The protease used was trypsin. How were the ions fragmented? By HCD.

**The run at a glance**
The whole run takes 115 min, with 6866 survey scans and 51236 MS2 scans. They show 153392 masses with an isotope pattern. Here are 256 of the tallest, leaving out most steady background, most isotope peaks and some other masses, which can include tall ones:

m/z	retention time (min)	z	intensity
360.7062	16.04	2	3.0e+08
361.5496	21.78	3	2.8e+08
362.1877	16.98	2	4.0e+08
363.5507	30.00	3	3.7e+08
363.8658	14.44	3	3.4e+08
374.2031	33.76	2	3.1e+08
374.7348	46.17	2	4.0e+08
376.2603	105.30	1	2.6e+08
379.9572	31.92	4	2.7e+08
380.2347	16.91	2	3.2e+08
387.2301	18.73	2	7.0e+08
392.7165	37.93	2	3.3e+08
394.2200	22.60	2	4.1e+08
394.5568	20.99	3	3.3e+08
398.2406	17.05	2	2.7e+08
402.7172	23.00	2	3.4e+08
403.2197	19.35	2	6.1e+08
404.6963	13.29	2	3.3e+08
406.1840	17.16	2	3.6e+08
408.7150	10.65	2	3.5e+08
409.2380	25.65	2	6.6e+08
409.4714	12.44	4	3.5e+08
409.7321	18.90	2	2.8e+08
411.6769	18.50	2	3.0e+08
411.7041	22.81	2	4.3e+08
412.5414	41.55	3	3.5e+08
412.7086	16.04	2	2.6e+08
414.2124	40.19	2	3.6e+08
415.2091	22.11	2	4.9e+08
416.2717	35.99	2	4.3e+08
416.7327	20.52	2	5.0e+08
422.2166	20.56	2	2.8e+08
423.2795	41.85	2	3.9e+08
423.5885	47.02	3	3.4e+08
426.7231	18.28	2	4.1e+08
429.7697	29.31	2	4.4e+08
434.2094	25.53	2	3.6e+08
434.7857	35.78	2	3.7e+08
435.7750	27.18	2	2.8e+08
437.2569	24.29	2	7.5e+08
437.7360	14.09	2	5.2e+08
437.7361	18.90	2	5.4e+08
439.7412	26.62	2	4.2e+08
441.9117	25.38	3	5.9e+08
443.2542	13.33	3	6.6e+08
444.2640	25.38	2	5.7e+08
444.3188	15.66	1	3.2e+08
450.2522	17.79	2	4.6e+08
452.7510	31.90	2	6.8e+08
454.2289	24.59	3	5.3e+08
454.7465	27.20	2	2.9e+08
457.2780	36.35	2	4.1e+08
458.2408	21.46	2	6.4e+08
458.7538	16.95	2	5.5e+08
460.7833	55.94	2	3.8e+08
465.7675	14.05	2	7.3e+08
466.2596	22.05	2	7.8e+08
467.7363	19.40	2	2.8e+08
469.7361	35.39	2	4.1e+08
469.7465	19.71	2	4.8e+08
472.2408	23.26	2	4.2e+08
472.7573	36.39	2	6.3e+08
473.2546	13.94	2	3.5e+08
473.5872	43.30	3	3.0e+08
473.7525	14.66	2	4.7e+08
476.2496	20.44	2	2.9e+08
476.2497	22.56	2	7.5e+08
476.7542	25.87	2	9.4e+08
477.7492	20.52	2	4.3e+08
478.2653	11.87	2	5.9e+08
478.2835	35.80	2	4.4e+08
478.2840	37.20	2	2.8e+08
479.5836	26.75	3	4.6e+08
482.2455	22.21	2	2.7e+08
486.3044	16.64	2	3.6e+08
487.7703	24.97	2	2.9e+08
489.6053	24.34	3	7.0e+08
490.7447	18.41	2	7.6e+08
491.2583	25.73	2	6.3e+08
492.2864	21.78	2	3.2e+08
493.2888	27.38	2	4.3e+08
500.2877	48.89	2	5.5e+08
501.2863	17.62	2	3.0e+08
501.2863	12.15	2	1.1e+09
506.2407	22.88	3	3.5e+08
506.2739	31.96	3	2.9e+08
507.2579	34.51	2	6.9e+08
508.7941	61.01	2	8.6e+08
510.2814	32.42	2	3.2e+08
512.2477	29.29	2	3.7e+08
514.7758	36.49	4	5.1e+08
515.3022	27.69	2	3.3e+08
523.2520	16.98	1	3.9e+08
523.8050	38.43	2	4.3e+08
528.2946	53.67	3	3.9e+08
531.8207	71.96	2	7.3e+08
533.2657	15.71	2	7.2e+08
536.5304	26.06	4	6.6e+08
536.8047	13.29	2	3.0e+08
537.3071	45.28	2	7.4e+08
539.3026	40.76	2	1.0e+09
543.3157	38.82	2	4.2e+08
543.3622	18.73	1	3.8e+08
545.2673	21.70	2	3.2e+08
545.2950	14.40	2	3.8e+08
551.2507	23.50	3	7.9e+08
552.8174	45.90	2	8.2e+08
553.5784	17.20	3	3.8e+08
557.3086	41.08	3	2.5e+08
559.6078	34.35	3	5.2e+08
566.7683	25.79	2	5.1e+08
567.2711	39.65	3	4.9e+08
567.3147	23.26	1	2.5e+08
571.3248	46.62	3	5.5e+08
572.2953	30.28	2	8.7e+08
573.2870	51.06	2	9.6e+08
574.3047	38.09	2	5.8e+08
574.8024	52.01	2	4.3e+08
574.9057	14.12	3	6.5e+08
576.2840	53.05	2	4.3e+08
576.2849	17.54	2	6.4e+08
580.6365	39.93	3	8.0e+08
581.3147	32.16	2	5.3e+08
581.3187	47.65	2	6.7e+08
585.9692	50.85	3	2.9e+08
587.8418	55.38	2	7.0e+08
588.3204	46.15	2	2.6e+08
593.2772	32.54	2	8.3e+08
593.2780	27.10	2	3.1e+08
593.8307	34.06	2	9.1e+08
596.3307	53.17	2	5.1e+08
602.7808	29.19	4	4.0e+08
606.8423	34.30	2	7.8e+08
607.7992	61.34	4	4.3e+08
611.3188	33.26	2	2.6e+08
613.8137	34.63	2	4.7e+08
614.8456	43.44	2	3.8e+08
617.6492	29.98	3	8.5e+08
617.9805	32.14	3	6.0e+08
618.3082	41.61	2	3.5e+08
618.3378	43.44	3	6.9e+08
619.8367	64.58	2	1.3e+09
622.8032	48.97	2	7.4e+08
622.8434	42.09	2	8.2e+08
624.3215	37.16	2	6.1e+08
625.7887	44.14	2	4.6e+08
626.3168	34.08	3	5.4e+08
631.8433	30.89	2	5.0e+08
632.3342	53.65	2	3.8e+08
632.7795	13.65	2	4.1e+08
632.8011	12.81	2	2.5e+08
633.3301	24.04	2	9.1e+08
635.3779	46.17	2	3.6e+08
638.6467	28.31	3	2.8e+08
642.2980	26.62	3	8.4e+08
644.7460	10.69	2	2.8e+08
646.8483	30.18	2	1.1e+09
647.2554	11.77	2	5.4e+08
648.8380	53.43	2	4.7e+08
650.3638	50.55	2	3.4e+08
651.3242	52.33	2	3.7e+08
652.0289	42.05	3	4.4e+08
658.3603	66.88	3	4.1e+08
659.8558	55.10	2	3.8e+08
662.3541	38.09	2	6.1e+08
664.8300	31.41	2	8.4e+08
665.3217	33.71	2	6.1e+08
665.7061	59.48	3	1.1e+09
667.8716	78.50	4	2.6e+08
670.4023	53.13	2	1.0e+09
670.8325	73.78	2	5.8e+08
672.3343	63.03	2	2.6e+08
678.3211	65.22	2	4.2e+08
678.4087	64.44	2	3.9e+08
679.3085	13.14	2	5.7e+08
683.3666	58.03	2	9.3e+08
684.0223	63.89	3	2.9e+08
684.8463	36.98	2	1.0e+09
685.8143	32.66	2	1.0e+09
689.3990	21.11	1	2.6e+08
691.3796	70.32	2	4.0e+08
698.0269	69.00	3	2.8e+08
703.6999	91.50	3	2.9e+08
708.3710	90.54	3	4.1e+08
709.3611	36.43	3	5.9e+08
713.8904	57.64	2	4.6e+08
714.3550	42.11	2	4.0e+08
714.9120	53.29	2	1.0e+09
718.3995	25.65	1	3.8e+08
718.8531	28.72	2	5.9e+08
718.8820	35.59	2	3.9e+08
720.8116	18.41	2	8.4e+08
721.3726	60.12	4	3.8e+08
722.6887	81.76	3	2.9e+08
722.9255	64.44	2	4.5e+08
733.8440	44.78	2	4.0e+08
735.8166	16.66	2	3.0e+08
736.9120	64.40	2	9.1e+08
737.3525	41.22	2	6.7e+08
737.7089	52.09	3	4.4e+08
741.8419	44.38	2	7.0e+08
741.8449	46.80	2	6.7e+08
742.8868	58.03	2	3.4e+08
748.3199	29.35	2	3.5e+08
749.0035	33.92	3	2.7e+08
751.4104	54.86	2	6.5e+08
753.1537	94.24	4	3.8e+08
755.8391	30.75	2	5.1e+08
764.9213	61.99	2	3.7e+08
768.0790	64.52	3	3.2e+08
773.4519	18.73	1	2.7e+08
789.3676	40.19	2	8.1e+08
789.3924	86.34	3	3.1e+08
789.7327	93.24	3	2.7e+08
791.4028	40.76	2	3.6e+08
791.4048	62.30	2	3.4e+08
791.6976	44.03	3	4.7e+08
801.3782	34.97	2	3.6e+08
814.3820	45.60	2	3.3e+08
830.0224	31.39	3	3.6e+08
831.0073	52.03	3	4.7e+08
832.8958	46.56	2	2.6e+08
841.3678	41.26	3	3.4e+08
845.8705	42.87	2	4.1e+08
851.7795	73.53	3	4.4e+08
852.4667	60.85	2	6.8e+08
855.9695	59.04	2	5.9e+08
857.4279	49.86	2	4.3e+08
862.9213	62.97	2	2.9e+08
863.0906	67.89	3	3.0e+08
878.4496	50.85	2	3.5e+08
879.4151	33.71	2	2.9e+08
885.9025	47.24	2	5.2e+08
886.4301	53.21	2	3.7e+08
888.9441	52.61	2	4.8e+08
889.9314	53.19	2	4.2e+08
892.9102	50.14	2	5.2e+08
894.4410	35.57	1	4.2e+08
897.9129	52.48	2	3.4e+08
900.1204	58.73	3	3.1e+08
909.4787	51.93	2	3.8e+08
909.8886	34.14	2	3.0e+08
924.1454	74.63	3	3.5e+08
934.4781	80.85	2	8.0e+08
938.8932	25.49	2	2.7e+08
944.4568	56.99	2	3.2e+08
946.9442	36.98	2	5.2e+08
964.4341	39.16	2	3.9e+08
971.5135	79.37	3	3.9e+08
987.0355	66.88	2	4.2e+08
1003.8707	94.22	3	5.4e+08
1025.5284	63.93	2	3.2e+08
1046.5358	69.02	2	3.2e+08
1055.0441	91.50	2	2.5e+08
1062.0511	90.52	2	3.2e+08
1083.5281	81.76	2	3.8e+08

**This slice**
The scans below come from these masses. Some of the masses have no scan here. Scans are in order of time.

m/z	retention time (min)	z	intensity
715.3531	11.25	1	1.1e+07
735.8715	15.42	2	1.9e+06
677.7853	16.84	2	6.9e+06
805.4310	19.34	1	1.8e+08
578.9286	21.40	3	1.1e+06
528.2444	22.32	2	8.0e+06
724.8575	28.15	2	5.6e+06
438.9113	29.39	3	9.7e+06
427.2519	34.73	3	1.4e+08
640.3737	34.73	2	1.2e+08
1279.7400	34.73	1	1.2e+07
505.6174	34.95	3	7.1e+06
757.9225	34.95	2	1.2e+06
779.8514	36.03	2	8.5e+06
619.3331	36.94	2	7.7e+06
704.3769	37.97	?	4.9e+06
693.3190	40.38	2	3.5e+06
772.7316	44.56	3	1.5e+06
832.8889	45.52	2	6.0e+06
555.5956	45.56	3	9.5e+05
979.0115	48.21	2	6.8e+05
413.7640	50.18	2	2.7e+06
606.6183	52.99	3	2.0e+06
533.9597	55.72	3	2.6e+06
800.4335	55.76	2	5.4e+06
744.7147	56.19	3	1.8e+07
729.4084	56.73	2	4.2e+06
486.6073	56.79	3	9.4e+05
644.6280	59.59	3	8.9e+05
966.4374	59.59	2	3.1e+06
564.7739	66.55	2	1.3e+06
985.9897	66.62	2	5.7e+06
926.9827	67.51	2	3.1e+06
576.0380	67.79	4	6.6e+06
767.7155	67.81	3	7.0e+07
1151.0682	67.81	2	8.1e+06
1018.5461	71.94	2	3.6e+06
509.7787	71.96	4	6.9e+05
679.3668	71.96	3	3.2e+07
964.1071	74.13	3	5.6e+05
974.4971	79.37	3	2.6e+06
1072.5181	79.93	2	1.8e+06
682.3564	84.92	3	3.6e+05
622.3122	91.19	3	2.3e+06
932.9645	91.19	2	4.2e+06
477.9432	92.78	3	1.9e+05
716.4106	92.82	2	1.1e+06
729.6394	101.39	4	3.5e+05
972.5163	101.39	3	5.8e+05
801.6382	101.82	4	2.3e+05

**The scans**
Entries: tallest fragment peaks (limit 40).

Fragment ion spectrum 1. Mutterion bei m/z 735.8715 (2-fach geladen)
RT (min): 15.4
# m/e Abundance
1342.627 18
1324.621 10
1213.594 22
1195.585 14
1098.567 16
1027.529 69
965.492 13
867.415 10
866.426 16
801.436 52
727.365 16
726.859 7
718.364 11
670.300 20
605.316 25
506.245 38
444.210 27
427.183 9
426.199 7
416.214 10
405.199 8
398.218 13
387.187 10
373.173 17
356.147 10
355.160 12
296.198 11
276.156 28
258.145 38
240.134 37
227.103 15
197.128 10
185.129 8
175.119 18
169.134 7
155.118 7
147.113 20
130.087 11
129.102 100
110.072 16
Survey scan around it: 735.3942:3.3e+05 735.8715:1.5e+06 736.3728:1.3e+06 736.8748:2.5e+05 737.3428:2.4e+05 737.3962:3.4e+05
Ranking:
* KEDAPEPVVTEEK (confidence 99%)
Fragment matches: 129.102 = y1-H2O; 130.087 = y1-NH3; 147.113 = y1; 169.134 = internal PV-CO; 197.128 = internal PV; 227.103 = internal PE; 240.134 = b2-H2O; 258.145 = b2; 276.156 = y2; 296.198 = internal PVV; 355.160 = b3-H2O; 356.147 = b3-NH3; 373.173 = b3; 387.187 = y3-H2O; 405.199 = y3; 416.214 = a4; 426.199 = b4-H2O; 427.183 = b4-NH3; 444.210 = b4; 506.245 = y4; 605.316 = y5; 670.300 = b6; 726.859 = precursor-H2O^2; 801.436 = y7; 866.426 = b8; 965.492 = b9; 1027.529 = y9; 1098.567 = y10; 1195.585 = b11; 1213.594 = y11; 1324.621 = b12; 1342.627 = y12

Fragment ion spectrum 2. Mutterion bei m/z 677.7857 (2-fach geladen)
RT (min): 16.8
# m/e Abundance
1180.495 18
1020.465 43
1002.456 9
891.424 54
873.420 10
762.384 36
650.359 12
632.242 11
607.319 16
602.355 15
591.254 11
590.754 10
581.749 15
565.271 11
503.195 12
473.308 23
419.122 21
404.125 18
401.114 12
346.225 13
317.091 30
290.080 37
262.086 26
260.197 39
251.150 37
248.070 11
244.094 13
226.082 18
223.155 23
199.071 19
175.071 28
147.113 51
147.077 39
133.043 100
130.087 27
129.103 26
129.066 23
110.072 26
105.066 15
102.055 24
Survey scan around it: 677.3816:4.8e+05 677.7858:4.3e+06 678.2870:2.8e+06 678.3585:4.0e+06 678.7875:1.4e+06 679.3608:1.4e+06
Ranking:
* SSC(cam)EEC(cam)ENVIK (confidence 99%)
Fragment matches: 102.055 = imm(E); 129.103 = y1-H2O; 130.087 = y1-NH3; 133.043 = imm(C(cam)); 147.077 = a2; 147.113 = y1; 175.071 = b2; 226.082 = internal EN-H2O; 244.094 = internal EN; 248.070 = internal SC(cam); 260.197 = y2; 262.086 = internal C(cam)E-CO; 290.080 = internal C(cam)E; 317.091 = b3-H2O; 401.114 = internal C(cam)EE-H2O; 404.125 = internal C(cam)EN; 419.122 = internal C(cam)EE; 473.308 = y4; 503.195 = internal C(cam)ENV; 581.749 = y9-H2O^2; 590.754 = y9^2; 591.254 = y9^2 iso1; 602.355 = y5; 762.384 = y6; 873.420 = y7-H2O; 891.424 = y7; 1002.456 = y8-H2O; 1020.465 = y8; 1180.495 = y9

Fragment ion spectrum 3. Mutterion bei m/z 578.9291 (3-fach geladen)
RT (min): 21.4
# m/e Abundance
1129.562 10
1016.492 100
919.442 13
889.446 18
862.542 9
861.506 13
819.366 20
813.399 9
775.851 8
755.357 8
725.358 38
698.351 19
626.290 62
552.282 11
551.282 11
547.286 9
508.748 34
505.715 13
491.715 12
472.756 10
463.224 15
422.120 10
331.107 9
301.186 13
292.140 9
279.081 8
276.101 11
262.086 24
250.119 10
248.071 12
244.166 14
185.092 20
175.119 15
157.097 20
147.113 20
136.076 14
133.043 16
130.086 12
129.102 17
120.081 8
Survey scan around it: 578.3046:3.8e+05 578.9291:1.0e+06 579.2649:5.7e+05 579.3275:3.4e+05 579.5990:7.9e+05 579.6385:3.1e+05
Ranking:
* PSC(cam)TC(cam)LPGHVYSNSR (confidence 99%)
Fragment matches: 133.043 = imm(C(cam)); 136.076 = imm(Y); 157.097 = a2; 175.119 = y1; 185.092 = b2; 248.071 = internal SC(cam); 262.086 = internal C(cam)T; 292.140 = internal PGH; 422.120 = internal C(cam)TC(cam); 463.224 = y4; 505.715 = b9^2; 508.748 = y9^2; 626.290 = y5; 725.358 = y6; 775.851 = y13^2; 819.366 = y14^2; 919.442 = y8; 1016.492 = y9; 1129.562 = y10

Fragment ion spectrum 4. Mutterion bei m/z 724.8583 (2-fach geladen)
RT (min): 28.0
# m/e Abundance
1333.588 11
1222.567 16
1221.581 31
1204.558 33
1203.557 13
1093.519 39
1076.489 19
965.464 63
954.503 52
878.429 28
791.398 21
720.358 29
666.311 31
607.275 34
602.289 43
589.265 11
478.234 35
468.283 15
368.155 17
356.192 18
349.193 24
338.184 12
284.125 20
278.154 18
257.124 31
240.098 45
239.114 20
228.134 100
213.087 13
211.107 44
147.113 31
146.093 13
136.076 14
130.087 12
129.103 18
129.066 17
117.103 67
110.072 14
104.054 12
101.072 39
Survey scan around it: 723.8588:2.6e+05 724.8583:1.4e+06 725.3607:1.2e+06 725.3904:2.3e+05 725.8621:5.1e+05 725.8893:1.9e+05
Ranking:
* VQQQSSALEEAMK (confidence 99%)
Fragment matches: 101.072 = imm(Q); 104.054 = imm(M); 129.103 = y1-H2O; 130.087 = y1-NH3; 147.113 = y1; 211.107 = b2-NH3; 228.134 = b2; 257.124 = internal QQ; 278.154 = y2; 338.184 = b3-H2O; 349.193 = y3; 356.192 = b3; 478.234 = y4; 589.265 = y5-H2O; 602.289 = y11-H2O^2; 607.275 = y5; 666.311 = y12-H2O^2; 720.358 = y6; 791.398 = y7; 878.429 = y8; 965.464 = y9; 1076.489 = y10-NH3; 1093.519 = y10; 1203.557 = y11-H2O; 1204.558 = y11-NH3; 1221.581 = y11

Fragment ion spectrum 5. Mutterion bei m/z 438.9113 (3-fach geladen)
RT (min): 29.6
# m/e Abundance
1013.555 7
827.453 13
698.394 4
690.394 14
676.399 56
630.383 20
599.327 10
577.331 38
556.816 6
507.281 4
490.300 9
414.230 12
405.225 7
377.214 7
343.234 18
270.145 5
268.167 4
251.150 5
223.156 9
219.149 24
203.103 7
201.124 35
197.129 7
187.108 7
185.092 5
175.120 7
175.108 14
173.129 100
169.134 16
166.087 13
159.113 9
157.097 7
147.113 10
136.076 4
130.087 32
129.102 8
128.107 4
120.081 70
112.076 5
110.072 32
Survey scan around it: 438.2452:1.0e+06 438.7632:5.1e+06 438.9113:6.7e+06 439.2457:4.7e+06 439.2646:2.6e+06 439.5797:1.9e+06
Ranking:
* TTVSVHTRPVAF (confidence 90%)
Fragment matches: 110.072 = imm(H); 120.081 = imm(F); 166.087 = y1; 175.108 = a2; 185.092 = b2-H2O; 203.103 = b2; 268.167 = internal PVA; 405.225 = y7-H2O^2; 414.230 = y7^2; 507.281 = y9^2; 556.816 = y10^2; 690.394 = y6; 827.453 = y7; 1013.555 = y9

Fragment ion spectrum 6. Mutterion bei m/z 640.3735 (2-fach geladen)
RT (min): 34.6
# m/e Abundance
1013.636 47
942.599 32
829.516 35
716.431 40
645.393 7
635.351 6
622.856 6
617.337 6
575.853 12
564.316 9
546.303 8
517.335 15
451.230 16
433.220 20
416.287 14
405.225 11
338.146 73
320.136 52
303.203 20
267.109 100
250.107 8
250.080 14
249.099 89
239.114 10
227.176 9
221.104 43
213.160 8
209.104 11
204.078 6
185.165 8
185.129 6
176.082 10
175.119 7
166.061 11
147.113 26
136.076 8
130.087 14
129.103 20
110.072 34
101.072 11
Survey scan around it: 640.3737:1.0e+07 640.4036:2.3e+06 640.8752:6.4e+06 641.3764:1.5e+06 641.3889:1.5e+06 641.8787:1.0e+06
Ranking:
* EHALLAQTLGVK (confidence 99%)
Fragment matches: 101.072 = imm(Q); 110.072 = imm(H); 129.103 = y1-H2O; 130.087 = y1-NH3; 147.113 = y1; 185.129 = internal AL; 209.104 = internal HA; 227.176 = internal LL; 239.114 = a2; 249.099 = b2-H2O; 267.109 = b2; 303.203 = y3; 320.136 = b3-H2O; 338.146 = b3; 416.287 = y4; 433.220 = b4-H2O; 451.230 = b4; 517.335 = y5; 546.303 = b5-H2O; 564.316 = b5; 575.853 = y11^2; 617.337 = b6-H2O; 635.351 = b6; 645.393 = y6; 716.431 = y7; 829.516 = y8; 942.599 = y9; 1013.636 = y10

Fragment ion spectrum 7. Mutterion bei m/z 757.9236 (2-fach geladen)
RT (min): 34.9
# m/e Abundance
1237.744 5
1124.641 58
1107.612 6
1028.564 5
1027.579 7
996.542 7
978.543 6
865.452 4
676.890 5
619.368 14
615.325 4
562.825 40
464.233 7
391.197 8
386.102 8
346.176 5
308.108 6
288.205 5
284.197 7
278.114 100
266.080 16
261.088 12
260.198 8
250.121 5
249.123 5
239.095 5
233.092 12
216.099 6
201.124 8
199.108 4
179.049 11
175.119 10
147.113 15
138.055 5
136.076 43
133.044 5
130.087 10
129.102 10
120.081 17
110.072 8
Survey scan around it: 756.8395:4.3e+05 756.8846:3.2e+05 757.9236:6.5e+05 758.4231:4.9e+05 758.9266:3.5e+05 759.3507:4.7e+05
Ranking:
* YNLPTGVRPEQIK (confidence 90%)
Fragment matches: 129.102 = y1-H2O; 130.087 = y1-NH3; 136.076 = imm(Y); 147.113 = y1; 199.108 = internal PT; 250.121 = a2; 260.198 = y2; 261.088 = b2-NH3; 278.114 = b2; 391.197 = b3; 562.825 = y10^2; 619.368 = y11^2; 1107.612 = y10-NH3; 1124.641 = y10

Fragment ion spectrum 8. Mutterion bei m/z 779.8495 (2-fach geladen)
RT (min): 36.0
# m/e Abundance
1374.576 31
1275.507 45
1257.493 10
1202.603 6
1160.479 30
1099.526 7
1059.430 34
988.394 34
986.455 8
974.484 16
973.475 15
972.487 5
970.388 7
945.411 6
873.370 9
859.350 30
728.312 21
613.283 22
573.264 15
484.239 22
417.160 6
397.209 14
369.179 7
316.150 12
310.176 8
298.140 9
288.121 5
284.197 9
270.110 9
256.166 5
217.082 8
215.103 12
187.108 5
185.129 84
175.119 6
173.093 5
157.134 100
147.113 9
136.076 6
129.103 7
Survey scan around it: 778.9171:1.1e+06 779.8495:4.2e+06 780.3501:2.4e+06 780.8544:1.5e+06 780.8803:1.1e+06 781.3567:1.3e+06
Ranking:
* AIVDTAEMDESSYK (confidence 99%)
Fragment matches: 129.103 = y1-H2O; 136.076 = imm(Y); 147.113 = y1; 157.134 = a2; 173.093 = internal TA; 185.129 = b2; 187.108 = internal VD-CO; 215.103 = internal VD; 217.082 = internal DT; 270.110 = internal DTA-H2O; 284.197 = b3; 288.121 = internal DTA; 298.140 = internal VDT-H2O; 310.176 = y2; 316.150 = internal VDT; 397.209 = y3; 417.160 = internal DTAE; 484.239 = y4; 613.283 = y5; 728.312 = y6; 859.350 = y7; 970.388 = y8-H2O; 988.394 = y8; 1059.430 = y9; 1160.479 = y10; 1257.493 = y11-H2O; 1275.507 = y11; 1374.576 = y12

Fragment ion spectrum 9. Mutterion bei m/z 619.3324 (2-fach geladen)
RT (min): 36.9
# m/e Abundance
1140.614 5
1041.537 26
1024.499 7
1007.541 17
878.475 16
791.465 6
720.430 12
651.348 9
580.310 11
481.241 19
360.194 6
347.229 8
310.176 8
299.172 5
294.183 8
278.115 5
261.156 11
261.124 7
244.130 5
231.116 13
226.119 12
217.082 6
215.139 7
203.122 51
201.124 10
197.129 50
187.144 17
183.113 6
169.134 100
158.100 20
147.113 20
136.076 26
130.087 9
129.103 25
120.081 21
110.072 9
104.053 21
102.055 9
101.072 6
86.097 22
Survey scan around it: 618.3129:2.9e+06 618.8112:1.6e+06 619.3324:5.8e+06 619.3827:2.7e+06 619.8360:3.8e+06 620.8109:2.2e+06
Ranking:
* MVSEAPYITVK (confidence 90%)
Fragment matches: 86.097 = imm(L/I); 102.055 = imm(E); 104.053 = imm(M); 129.103 = y1-H2O; 130.087 = y1-NH3; 136.076 = imm(Y); 147.113 = y1; 203.122 = a2; 231.116 = b2; 347.229 = y3; 720.430 = y6; 791.465 = y7; 1007.541 = y9
Likely interfering peptide: PVYGGLAVGYNK (2+), giving 197.129 = b2; 261.156 = y2; 360.194 = b3; 481.241 = y4; 580.310 = y5; 651.348 = y6; 878.475 = y9; 1041.537 = y10

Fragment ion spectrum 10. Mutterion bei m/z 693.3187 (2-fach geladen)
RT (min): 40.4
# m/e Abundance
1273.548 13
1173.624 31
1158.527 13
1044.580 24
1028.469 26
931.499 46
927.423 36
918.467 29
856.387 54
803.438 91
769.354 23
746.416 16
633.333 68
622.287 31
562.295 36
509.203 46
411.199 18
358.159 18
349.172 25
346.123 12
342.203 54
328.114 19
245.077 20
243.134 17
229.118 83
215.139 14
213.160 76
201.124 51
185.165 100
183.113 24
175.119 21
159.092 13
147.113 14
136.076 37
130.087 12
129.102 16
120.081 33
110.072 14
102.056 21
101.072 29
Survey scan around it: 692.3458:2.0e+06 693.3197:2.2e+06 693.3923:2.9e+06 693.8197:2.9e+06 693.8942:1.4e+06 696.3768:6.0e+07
Ranking:
* LDETASFLC(cam)SDK (confidence 99%)
Fragment matches: 102.056 = imm(E); 120.081 = imm(F); 129.102 = y1-H2O; 130.087 = y1-NH3; 147.113 = y1; 201.124 = a2; 229.118 = b2; 328.114 = internal DET-H2O; 346.123 = internal DET; 349.172 = y3; 358.159 = b3; 509.203 = y4; 622.287 = y5; 769.354 = y6; 856.387 = y7; 927.423 = y8; 1028.469 = y9

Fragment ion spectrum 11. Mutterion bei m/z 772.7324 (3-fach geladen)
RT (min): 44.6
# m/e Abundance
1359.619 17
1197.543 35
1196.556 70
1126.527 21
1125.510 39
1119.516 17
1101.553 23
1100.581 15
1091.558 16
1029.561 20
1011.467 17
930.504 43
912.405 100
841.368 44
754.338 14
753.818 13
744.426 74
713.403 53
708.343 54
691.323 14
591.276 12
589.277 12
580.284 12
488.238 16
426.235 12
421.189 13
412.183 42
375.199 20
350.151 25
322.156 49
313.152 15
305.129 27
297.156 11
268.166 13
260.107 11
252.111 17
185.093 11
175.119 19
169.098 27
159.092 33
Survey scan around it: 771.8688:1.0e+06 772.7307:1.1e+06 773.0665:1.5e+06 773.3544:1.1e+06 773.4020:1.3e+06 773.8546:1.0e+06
Ranking:
* NHNTIGAPAQDPAVWPSVAAATK (confidence 90%)
Fragment matches: 159.092 = imm(W); 252.111 = b2; 268.166 = internal PAV; 297.156 = internal PAQ; 412.183 = internal PAQD; 426.235 = internal PSVAA; 580.284 = b5; 691.323 = b7-NH3; 708.343 = b7; 744.426 = y8; 930.504 = y9; 1119.516 = b11
Likely interfering peptide: WYANVASYTDAER (2+), giving 175.119 = y1; 350.151 = b2; 375.199 = y3; 421.189 = b3; 591.276 = y5; 754.338 = y6; 841.368 = y7; 912.405 = y8; 1011.467 = y9; 1125.510 = y10; 1196.556 = y11; 1359.619 = y12

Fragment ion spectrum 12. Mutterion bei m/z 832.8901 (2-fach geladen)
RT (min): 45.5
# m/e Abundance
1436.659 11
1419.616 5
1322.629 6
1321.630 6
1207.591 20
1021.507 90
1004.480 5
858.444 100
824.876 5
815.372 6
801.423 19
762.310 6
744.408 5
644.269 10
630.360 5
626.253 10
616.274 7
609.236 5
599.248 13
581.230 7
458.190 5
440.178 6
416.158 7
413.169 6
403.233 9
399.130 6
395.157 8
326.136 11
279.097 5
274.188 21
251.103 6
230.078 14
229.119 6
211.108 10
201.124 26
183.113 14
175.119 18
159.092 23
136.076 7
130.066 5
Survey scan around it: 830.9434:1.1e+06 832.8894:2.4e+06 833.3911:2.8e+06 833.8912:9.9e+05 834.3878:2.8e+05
Ranking:
* EVDNWYGGNNLEVR (confidence 99%)
Fragment matches: 136.076 = imm(Y); 159.092 = imm(W); 175.119 = y1; 201.124 = a2; 211.108 = b2-H2O; 229.119 = b2; 230.078 = internal DN; 274.188 = y2; 326.136 = b3-H2O; 403.233 = y3; 416.158 = internal DNW; 440.178 = b4-H2O; 458.190 = b4; 616.274 = a5; 626.253 = b5-H2O; 630.360 = y5; 644.269 = b5; 744.408 = y6; 801.423 = y7; 858.444 = y8; 1004.480 = y9-NH3; 1021.507 = y9; 1207.591 = y10; 1321.630 = y11; 1322.629 = y11 iso1; 1436.659 = y12

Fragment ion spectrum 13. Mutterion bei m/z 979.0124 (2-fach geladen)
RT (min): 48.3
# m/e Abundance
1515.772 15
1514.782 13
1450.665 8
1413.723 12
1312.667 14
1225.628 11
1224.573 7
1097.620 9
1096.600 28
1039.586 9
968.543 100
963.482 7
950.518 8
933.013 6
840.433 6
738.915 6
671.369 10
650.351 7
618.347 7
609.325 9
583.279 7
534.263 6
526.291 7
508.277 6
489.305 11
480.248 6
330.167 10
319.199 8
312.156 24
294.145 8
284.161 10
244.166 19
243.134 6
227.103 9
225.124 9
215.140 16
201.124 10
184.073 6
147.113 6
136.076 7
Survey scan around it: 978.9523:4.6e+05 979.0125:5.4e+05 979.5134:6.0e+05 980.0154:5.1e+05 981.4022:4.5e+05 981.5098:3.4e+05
Ranking:
* ELSITTSEGAPGPVEGLTAK (confidence 99%)
Fragment matches: 147.113 = y1; 201.124 = y2-NH3; 215.140 = a2; 225.124 = b2-H2O; 243.134 = b2; 312.156 = b3-H2O; 319.199 = y3; 330.167 = b3; 480.248 = internal PGPVE; 489.305 = y5; 526.291 = b5-H2O; 618.347 = y6; 968.543 = y10; 1039.586 = y11; 1096.600 = y12; 1312.667 = y14; 1413.723 = y15; 1514.782 = y16

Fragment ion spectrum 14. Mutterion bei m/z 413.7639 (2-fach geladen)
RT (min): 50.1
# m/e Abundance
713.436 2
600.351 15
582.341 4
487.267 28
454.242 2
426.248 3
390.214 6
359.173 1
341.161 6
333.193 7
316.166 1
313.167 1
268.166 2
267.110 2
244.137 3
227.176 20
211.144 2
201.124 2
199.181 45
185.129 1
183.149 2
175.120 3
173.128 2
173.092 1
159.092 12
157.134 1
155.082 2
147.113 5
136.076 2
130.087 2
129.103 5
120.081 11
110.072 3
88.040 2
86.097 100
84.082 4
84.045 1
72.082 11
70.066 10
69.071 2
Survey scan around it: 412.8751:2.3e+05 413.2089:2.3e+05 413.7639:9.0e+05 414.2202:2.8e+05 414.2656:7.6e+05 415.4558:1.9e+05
Ranking:
* LILPGWK (confidence 99%)
Fragment matches: 70.066 = imm(P); 84.082 = imm(K-NH3); 86.097 = imm(L/I); 129.103 = y1-H2O; 130.087 = y1-NH3; 147.113 = y1; 155.082 = internal PG; 159.092 = imm(W); 183.149 = internal LP-CO; 199.181 = a2; 211.144 = internal LP; 227.176 = b2; 244.137 = y4^2; 268.166 = internal LPG; 316.166 = y2-NH3; 333.193 = y2; 341.161 = internal PGW; 390.214 = y3; 454.242 = internal LPGW; 487.267 = y4; 600.351 = y5; 713.436 = y6

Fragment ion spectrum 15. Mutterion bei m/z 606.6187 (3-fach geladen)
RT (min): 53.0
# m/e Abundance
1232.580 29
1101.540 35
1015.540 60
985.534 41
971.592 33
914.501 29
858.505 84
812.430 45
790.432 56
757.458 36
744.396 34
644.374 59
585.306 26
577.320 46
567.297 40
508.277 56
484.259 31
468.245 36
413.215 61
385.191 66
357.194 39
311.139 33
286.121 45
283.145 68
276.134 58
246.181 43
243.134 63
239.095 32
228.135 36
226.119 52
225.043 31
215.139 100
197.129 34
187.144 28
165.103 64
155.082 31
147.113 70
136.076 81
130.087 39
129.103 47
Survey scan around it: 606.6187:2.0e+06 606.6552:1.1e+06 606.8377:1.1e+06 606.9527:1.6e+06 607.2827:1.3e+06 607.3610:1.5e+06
Ranking:
* FQYFMGTMSQALHEK (confidence 90%)
Fragment matches: 129.103 = y1-H2O; 130.087 = y1-NH3; 136.076 = imm(Y); 147.113 = y1; 276.134 = b2; 413.215 = y3; 812.430 = y7; 1101.540 = y10; 1232.580 = y11

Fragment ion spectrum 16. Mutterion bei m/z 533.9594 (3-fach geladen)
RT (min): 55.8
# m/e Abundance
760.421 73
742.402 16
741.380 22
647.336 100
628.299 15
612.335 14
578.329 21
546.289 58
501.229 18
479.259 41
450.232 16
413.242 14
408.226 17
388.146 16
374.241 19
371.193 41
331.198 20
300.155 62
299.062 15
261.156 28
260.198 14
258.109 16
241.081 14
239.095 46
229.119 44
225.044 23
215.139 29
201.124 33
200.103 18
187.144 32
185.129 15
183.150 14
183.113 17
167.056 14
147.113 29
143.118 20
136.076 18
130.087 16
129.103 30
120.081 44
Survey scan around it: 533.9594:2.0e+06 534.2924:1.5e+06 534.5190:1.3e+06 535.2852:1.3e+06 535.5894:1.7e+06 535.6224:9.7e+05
Ranking:
* IDALAQEVLTGDNLK (confidence 99%)
Fragment matches: 129.103 = y1-H2O; 130.087 = y1-NH3; 147.113 = y1; 185.129 = internal AL; 187.144 = internal LT-CO; 200.103 = internal AQ; 201.124 = a2; 215.139 = internal LT; 229.119 = b2; 258.109 = internal QE; 260.198 = y2; 300.155 = b3; 371.193 = internal DALA; 374.241 = y3; 388.146 = internal TGDN; 413.242 = b4; 546.289 = y5; 612.335 = b6; 647.336 = y6; 741.380 = b7; 760.421 = y7

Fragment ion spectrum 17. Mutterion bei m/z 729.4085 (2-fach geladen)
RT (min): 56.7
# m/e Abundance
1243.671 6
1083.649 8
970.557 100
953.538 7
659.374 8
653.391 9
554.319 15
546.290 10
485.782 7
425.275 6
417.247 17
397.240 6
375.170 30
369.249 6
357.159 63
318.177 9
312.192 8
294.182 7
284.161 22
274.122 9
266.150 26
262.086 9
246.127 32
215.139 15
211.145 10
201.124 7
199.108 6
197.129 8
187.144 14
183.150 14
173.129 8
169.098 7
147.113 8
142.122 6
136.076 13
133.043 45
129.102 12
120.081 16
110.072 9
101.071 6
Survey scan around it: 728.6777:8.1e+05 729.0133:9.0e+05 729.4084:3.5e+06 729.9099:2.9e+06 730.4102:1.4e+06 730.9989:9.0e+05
Ranking:
* LTC(cam)IPTLLEVGNK (confidence 99%)
Fragment matches: 129.102 = y1-H2O; 133.043 = imm(C(cam)); 147.113 = y1; 183.150 = internal IP-CO; 187.144 = a2; 197.129 = b2-H2O; 199.108 = internal PT; 211.145 = internal IP; 215.139 = b2; 246.127 = internal C(cam)I-CO; 262.086 = internal TC(cam); 274.122 = internal C(cam)I; 294.182 = internal IPT-H2O; 312.192 = internal IPT; 318.177 = y3; 357.159 = b3-H2O; 375.170 = b3; 417.247 = y4; 425.275 = internal IPTL; 485.782 = y9^2; 546.290 = y5; 554.319 = internal PTLLE; 653.391 = internal PTLLEV; 659.374 = y6; 953.538 = y9-NH3; 970.557 = y9; 1083.649 = y10; 1243.671 = y11

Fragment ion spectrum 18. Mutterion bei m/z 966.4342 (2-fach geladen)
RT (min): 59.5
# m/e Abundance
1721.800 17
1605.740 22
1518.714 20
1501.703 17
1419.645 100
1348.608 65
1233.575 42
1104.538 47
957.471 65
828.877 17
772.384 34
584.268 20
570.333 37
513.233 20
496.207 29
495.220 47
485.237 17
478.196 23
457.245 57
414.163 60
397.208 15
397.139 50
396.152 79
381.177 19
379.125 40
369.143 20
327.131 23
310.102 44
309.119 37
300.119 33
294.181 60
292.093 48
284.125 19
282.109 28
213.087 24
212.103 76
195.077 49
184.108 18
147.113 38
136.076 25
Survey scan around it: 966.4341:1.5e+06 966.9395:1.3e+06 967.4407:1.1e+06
Ranking:
* NPDSVADEFGQSDLYFK (confidence 90%)
Fragment matches: 136.076 = imm(Y); 147.113 = y1; 184.108 = a2; 195.077 = b2-NH3; 212.103 = b2; 213.087 = internal PD; 282.109 = internal PDS-H2O; 294.181 = y2; 300.119 = internal PDS; 309.119 = b3-H2O; 310.102 = b3-NH3; 327.131 = b3; 396.152 = b4-H2O; 397.139 = b4-NH3; 414.163 = b4; 457.245 = y3; 485.237 = a5; 495.220 = b5-H2O; 496.207 = b5-NH3; 513.233 = b5; 570.333 = y4; 584.268 = b6; 772.384 = y6; 957.471 = y8; 1104.538 = y9; 1233.575 = y10; 1348.608 = y11; 1419.645 = y12; 1518.714 = y13; 1605.740 = y14

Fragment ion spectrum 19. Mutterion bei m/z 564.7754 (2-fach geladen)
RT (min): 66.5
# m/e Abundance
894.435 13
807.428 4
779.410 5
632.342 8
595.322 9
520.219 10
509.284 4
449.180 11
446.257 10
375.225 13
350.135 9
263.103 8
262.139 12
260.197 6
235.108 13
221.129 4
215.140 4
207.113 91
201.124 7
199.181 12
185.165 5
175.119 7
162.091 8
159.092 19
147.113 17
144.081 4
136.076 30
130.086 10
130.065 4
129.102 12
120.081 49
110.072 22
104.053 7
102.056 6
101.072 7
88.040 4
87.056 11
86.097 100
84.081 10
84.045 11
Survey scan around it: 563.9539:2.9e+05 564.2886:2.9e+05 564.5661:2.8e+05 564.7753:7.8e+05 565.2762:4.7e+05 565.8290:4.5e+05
Ranking:
* SFDFWALDK (confidence 99%)
Fragment matches: 84.081 = imm(K-NH3); 86.097 = imm(L/I); 88.040 = imm(D); 120.081 = imm(F); 129.102 = y1-H2O; 130.086 = y1-NH3; 147.113 = y1; 159.092 = imm(W); 207.113 = a2; 235.108 = b2; 262.139 = y2; 263.103 = internal FD; 350.135 = b3; 375.225 = y3; 446.257 = y4; 449.180 = internal DFW; 520.219 = internal DFWA; 632.342 = y5; 779.410 = y6; 894.435 = y7

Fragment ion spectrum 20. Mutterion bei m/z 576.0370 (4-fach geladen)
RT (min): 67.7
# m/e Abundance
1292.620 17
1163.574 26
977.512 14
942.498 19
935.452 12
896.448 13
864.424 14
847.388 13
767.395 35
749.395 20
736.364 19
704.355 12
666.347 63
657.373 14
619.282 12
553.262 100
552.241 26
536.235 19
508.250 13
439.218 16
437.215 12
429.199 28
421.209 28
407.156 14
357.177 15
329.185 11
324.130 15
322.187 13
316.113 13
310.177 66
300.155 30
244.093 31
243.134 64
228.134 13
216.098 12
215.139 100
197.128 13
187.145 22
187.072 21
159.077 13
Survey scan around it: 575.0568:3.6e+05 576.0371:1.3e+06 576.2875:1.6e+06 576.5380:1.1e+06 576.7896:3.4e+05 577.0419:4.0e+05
Ranking:
* LEGEIQAIHADLDETLNEYK (confidence 90%)
Fragment matches: 159.077 = internal EG-CO; 187.072 = internal EG; 215.139 = a2; 216.098 = internal NE-CO; 228.134 = internal LN; 243.134 = b2; 244.093 = internal NE; 300.155 = b3; 310.177 = y2; 316.113 = internal EGE; 322.187 = internal AIH; 324.130 = internal HAD; 329.185 = internal TLN; 357.177 = internal LNE; 407.156 = internal NEY; 421.209 = y3-H2O; 429.199 = b4; 437.215 = internal IHAD; 439.218 = y3; 536.235 = y4-NH3; 553.262 = y4; 666.347 = y5; 767.395 = y6

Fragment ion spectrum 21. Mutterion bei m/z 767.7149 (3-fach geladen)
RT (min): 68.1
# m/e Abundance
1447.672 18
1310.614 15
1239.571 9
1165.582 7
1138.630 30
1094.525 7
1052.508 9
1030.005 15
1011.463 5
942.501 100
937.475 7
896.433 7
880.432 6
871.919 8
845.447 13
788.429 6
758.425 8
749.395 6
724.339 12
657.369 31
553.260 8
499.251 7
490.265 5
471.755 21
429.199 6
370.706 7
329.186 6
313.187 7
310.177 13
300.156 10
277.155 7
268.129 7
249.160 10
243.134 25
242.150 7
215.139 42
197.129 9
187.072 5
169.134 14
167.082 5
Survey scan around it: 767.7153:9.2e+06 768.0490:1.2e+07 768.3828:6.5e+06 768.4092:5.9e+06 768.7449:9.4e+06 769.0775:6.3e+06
The same neutral mass as scan 20, in a different charge state and at about the same time. The peaks in common include that scan's b2, b3, b4, y2 and y4.
Ranking:
* LEGEIQAIHADLDETLNEYK (confidence 99%)
Fragment matches: 187.072 = internal EG; 215.139 = a2; 242.150 = internal IQ; 243.134 = b2; 268.129 = y4-H2O^2; 300.156 = b3; 310.177 = y2; 313.187 = internal IQA; 429.199 = b4; 553.260 = y4; 724.339 = y12^2; 871.919 = y15-NH3^2; 880.432 = y15^2; 896.433 = y7; 1011.463 = y8; 1030.005 = y18^2; 1094.525 = y19^2; 1239.571 = y10; 1310.614 = y11; 1447.672 = y12

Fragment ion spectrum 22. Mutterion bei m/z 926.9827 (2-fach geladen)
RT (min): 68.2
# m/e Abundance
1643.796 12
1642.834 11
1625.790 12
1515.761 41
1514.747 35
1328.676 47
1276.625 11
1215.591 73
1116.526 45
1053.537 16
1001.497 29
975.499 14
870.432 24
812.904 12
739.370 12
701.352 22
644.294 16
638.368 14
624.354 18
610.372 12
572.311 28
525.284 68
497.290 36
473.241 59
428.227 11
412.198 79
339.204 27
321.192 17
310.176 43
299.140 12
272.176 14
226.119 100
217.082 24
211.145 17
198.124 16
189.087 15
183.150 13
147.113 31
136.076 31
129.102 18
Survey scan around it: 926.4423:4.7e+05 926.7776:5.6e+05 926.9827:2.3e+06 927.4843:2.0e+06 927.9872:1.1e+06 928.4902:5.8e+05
Ranking: no confident match

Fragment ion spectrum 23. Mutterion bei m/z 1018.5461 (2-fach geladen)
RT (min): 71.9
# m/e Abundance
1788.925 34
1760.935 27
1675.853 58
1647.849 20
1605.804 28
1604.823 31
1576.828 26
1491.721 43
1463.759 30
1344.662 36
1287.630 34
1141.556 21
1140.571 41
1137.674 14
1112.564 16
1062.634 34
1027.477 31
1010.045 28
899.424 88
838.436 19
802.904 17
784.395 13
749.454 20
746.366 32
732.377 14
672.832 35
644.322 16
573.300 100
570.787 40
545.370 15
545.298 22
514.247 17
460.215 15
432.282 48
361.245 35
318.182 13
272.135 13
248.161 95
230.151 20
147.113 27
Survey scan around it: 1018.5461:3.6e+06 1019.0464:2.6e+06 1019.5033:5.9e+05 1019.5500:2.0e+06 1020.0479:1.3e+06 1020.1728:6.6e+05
Ranking:
* RDTSLPNDQLFGFLAITK (confidence 99%)
Fragment matches: 147.113 = y1; 230.151 = y2-H2O; 248.161 = y2; 272.135 = b2; 318.182 = internal LFG; 361.245 = y3; 432.282 = y4; 460.215 = b4; 514.247 = b9^2; 545.370 = y5; 570.787 = b10^2; 573.300 = b5; 644.322 = b11^2; 672.832 = b12^2; 746.366 = b13^2; 749.454 = y7; 784.395 = b7; 802.904 = b14^2; 838.436 = b15^2; 899.424 = b8; 1010.045 = precursor-NH3^2; 1027.477 = b9; 1112.564 = a10; 1137.674 = y10; 1140.571 = b10; 1287.630 = b11; 1344.662 = b12; 1491.721 = b13; 1604.823 = b14; 1647.849 = a15; 1675.853 = b15; 1760.935 = a16; 1788.925 = b16

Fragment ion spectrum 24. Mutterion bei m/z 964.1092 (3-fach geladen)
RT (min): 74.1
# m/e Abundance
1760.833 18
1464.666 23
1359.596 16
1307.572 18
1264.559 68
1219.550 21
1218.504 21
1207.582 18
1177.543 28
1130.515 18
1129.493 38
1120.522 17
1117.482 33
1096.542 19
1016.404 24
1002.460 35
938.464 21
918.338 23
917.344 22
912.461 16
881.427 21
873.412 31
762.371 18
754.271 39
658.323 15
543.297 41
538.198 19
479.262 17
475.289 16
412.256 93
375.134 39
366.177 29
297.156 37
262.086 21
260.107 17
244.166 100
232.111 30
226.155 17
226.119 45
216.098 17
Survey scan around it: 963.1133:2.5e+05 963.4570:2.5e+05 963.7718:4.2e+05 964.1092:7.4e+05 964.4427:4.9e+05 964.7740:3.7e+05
Ranking:
* C(cam)VDYTDYVLPAGASIFDESQDMPAPK as its M+1 isotope (confidence 99%)
Fragment matches: 216.098 = internal SQ; 226.119 = internal PAG; 226.155 = y2-H2O; 232.111 = a2; 244.166 = y2; 260.107 = b2; 297.156 = internal PAGA; 375.134 = b3; 412.256 = y4; 538.198 = b4; 543.297 = y5; 658.323 = y6; 754.271 = b6; 873.412 = y8; 917.344 = b7; 1002.460 = y9; 1016.404 = b8; 1117.482 = y10; 1129.493 = b9; 1264.559 = y11; 1464.666 = y13; 1760.833 = y17

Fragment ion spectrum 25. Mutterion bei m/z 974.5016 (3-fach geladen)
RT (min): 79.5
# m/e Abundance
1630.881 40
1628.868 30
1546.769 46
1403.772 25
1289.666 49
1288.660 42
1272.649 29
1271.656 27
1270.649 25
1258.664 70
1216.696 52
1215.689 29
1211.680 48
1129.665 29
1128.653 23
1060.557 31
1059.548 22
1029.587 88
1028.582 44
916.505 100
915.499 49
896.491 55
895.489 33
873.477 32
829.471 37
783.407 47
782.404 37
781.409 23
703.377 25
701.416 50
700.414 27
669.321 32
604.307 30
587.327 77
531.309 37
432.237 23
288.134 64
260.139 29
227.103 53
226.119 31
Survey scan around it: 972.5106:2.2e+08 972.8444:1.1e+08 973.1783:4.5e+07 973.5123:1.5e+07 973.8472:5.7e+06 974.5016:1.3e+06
Ranking:
* VQ(deam)DAFSQLGTSVSFELPQIAVVGGQSAGK (confidence 30%)
* VQDAFSQ(deam)LGTSVSFELPQIAVVGGQSAGK (confidence 20%)
* VQDAFSQLGTSVSFELPQIAVVGGQSAGK as its M+1 isotope (confidence 5%)
* anything else (confidence 45%)
Deamidation and a 13C precursor both add about 1 Da.
Fragment matches (best match): 604.307 = y7; 703.377 = y8; 873.477 = y10; 1211.680 = y13

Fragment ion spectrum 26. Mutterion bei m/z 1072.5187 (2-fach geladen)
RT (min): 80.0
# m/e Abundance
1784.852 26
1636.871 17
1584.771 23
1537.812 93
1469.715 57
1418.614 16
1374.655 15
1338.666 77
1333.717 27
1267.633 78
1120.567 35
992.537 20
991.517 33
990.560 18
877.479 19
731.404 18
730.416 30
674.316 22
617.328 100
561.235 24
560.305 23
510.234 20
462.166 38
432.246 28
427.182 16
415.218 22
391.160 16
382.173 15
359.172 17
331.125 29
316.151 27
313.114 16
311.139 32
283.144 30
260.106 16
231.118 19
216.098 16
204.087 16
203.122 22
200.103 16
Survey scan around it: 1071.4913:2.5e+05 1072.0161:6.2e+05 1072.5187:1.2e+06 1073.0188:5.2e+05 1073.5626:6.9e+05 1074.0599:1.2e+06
Ranking:
* VMQSDLMAFENFLGQDAVK as its M+1 isotope (confidence 99%)
Fragment matches: 203.122 = a2; 216.098 = internal QS; 231.118 = b2; 260.106 = internal MQ; 313.114 = internal QSD-H2O; 316.151 = internal SDL; 331.125 = internal QSD; 359.172 = b3; 391.160 = internal FEN; 415.218 = y4-NH3; 432.246 = y4; 462.166 = internal MQSD; 560.305 = y5; 561.235 = b5; 617.328 = y6; 674.316 = b6; 730.416 = y7; 877.479 = y8; 991.517 = y9; 1120.567 = y10; 1267.633 = y11; 1338.666 = y12; 1469.715 = y13; 1784.852 = y16

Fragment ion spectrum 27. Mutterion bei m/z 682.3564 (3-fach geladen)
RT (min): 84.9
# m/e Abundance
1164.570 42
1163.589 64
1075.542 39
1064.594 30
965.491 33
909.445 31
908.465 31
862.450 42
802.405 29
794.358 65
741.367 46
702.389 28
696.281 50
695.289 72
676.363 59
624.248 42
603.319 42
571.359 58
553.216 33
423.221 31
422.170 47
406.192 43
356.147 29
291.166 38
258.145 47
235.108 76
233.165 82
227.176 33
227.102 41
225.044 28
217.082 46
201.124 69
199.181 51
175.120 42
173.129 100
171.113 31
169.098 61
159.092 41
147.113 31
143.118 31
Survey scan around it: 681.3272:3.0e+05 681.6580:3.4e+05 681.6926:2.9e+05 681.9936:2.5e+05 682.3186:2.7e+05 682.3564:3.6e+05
Ranking:
* LLPMAQEALPAIVAAMC(cam)DK as its M+3 isotope (confidence 85%)
* LLPMAQ(deam)EALPAIVAAMC(cam)DK as its M+2 isotope (confidence 10%)
Deamidation and a 13C precursor both add about 1 Da.
Fragment matches (best match): 147.113 = y1; 199.181 = a2; 227.176 = b2; 422.170 = y3; 553.216 = y4; 624.248 = y5; 695.289 = y6; 794.358 = y7; 908.465 = y17^2; 1064.594 = b10; 1075.542 = y10

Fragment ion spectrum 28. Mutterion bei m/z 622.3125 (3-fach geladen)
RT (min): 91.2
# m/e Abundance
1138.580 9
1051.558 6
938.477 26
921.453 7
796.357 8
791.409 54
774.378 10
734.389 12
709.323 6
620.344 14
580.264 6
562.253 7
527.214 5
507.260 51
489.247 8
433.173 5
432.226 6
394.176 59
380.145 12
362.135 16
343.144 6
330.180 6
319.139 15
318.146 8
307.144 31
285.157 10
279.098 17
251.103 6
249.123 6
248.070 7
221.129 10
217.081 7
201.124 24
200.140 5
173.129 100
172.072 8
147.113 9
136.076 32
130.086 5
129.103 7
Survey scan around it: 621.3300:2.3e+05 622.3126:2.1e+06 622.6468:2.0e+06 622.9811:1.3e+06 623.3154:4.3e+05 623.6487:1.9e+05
Ranking:
* SIYDTFSLFGNILSC(cam)K (confidence 99%)
Fragment matches: 129.103 = y1-H2O; 130.086 = y1-NH3; 136.076 = imm(Y); 147.113 = y1; 172.072 = internal GN; 173.129 = a2; 201.124 = b2; 217.081 = internal DT; 221.129 = internal TF-CO; 248.070 = internal SC(cam); 249.123 = internal TF; 251.103 = internal YD-CO; 279.098 = internal YD; 285.157 = internal GNI; 307.144 = y2; 319.139 = internal FGN; 362.135 = internal YDT-H2O; 380.145 = internal YDT; 394.176 = y3; 432.226 = internal LFGN; 489.247 = y4-H2O; 507.260 = y4; 527.214 = internal YDTF; 562.253 = b5-H2O; 580.264 = b5; 620.344 = y5; 709.323 = b6-H2O; 734.389 = y6; 774.378 = y7-NH3; 791.409 = y7; 796.357 = b7-H2O; 921.453 = y8-NH3; 938.477 = y8; 1051.558 = y9

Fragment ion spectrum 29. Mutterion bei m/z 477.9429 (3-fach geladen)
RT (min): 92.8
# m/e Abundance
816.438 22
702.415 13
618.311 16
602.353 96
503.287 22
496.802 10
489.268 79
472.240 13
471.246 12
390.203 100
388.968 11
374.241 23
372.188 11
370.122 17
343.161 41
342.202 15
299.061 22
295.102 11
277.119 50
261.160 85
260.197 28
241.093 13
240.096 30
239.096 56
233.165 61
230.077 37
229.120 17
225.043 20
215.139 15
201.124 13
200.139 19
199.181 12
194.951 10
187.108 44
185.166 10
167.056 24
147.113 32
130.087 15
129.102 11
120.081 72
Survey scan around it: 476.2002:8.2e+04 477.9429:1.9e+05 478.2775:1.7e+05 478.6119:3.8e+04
Ranking:
* IFELLDVLDNLK (confidence 99%)
Fragment matches: 120.081 = imm(F); 129.102 = y1-H2O; 130.087 = y1-NH3; 147.113 = y1; 201.124 = internal LD-CO; 229.120 = internal LD; 230.077 = internal DN; 233.165 = a2; 260.197 = y2; 261.160 = b2; 277.119 = internal FE; 342.202 = internal LLD; 343.161 = internal LDN; 372.188 = b3-H2O; 374.241 = y3; 390.203 = b3; 471.246 = internal ELLD; 472.240 = y4-NH3; 489.268 = y4; 503.287 = b4; 602.353 = y5

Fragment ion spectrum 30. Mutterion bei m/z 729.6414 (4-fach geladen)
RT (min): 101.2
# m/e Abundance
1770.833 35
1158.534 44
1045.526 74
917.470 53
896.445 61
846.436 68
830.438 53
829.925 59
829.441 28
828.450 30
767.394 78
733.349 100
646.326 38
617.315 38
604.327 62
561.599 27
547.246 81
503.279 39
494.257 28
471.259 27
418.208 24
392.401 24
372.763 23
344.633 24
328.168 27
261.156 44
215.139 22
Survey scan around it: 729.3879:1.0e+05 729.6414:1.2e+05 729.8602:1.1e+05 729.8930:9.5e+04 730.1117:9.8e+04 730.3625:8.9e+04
Ranking:
* NPPIDEVIHC(cam)GLLQALVQALSVENER as its M+1 isotope (confidence 70%)
* N(deam)PPIDEVIHC(cam)GLLQALVQALSVENER (confidence 15%)
* anything else (confidence 15%)
Deamidation and a 13C precursor both add about 1 Da.
Fragment matches (best match): 418.208 = y3; 547.246 = y4; 646.326 = y5; 733.349 = y6; 846.436 = y7; 917.470 = y8; 1045.526 = y9; 1158.534 = b10-NH3

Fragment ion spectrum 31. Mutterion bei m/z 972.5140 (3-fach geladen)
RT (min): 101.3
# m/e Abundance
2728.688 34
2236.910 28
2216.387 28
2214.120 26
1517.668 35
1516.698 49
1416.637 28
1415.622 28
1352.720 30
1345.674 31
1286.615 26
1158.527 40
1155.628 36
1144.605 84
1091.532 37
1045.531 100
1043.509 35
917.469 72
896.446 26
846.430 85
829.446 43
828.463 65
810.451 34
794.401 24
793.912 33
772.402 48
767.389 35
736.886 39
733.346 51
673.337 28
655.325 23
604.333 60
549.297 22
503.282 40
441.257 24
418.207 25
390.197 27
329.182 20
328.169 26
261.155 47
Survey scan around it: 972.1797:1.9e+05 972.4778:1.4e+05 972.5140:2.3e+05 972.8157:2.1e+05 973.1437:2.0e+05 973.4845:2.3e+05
Ranking:
* NPPIDEVIHC(cam)GLLQALVQALSVENER as its M+1 isotope (confidence 85%)
* anything else (confidence 15%)
Fragment matches: 418.207 = y3; 673.337 = b12^2; 733.346 = y6; 793.912 = b14^2; 846.430 = y7; 917.469 = y8; 1045.531 = y9; 1144.605 = y10; 1158.527 = b10-NH3; 1345.674 = b12

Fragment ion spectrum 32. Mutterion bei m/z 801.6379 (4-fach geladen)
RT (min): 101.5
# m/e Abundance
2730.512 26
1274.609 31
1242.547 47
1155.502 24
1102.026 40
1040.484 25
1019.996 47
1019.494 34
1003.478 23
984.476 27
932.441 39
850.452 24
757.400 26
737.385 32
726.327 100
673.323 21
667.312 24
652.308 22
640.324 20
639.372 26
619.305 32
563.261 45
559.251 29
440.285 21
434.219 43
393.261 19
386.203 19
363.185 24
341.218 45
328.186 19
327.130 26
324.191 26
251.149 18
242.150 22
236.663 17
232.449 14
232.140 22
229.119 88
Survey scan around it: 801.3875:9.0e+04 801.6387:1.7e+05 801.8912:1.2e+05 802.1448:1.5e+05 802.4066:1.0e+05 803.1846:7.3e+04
Ranking: no confident match

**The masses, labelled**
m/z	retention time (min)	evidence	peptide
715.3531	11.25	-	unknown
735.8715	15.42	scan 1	KEDAPEPVVTEEK
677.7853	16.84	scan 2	SSC(cam)EEC(cam)ENVIK
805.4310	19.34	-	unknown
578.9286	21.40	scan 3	PSC(cam)TC(cam)LPGHVYSNSR
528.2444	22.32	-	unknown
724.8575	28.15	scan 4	VQQQSSALEEAMK
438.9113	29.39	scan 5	TTVSVHTRPVAF
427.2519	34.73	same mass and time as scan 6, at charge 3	EHALLAQTLGVK
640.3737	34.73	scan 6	EHALLAQTLGVK
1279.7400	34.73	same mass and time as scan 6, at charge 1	EHALLAQTLGVK
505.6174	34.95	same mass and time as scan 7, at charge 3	YNLPTGVRPEQIK
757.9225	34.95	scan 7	YNLPTGVRPEQIK
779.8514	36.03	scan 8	AIVDTAEMDESSYK
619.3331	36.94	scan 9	MVSEAPYITVK
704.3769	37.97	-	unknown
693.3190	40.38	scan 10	LDETASFLC(cam)SDK
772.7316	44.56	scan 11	NHNTIGAPAQDPAVWPSVAAATK
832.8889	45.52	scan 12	EVDNWYGGNNLEVR
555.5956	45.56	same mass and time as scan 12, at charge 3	EVDNWYGGNNLEVR
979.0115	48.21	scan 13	ELSITTSEGAPGPVEGLTAK
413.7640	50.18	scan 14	LILPGWK
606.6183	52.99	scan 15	FQYFMGTMSQALHEK
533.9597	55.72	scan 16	IDALAQEVLTGDNLK
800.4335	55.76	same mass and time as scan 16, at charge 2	IDALAQEVLTGDNLK
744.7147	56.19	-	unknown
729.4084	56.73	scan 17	LTC(cam)IPTLLEVGNK
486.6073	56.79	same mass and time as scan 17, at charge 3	LTC(cam)IPTLLEVGNK
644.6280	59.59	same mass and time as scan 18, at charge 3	NPDSVADEFGQSDLYFK
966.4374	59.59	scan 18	NPDSVADEFGQSDLYFK
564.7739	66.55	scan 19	SFDFWALDK
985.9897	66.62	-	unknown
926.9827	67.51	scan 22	unknown
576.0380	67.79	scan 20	LEGEIQAIHADLDETLNEYK
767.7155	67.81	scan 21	LEGEIQAIHADLDETLNEYK
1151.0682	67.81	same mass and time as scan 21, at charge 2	LEGEIQAIHADLDETLNEYK
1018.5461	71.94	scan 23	RDTSLPNDQLFGFLAITK
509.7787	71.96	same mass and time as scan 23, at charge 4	RDTSLPNDQLFGFLAITK
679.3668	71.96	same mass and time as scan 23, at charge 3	RDTSLPNDQLFGFLAITK
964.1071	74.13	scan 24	C(cam)VDYTDYVLPAGASIFDESQDMPAPK as its M+1 isotope
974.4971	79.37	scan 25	VQ(deam)DAFSQLGTSVSFELPQIAVVGGQSAGK (only a guess)
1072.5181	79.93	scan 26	VMQSDLMAFENFLGQDAVK as its M+1 isotope
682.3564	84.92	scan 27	LLPMAQEALPAIVAAMC(cam)DK as its M+3 isotope
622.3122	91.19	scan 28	SIYDTFSLFGNILSC(cam)K
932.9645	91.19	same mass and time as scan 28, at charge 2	SIYDTFSLFGNILSC(cam)K
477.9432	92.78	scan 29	IFELLDVLDNLK
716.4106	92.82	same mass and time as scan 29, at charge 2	IFELLDVLDNLK
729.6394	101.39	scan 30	NPPIDEVIHC(cam)GLLQALVQALSVENER as its M+1 isotope (uncertain)
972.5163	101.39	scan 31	NPPIDEVIHC(cam)GLLQALVQALSVENER as its M+1 isotope
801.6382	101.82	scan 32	unknown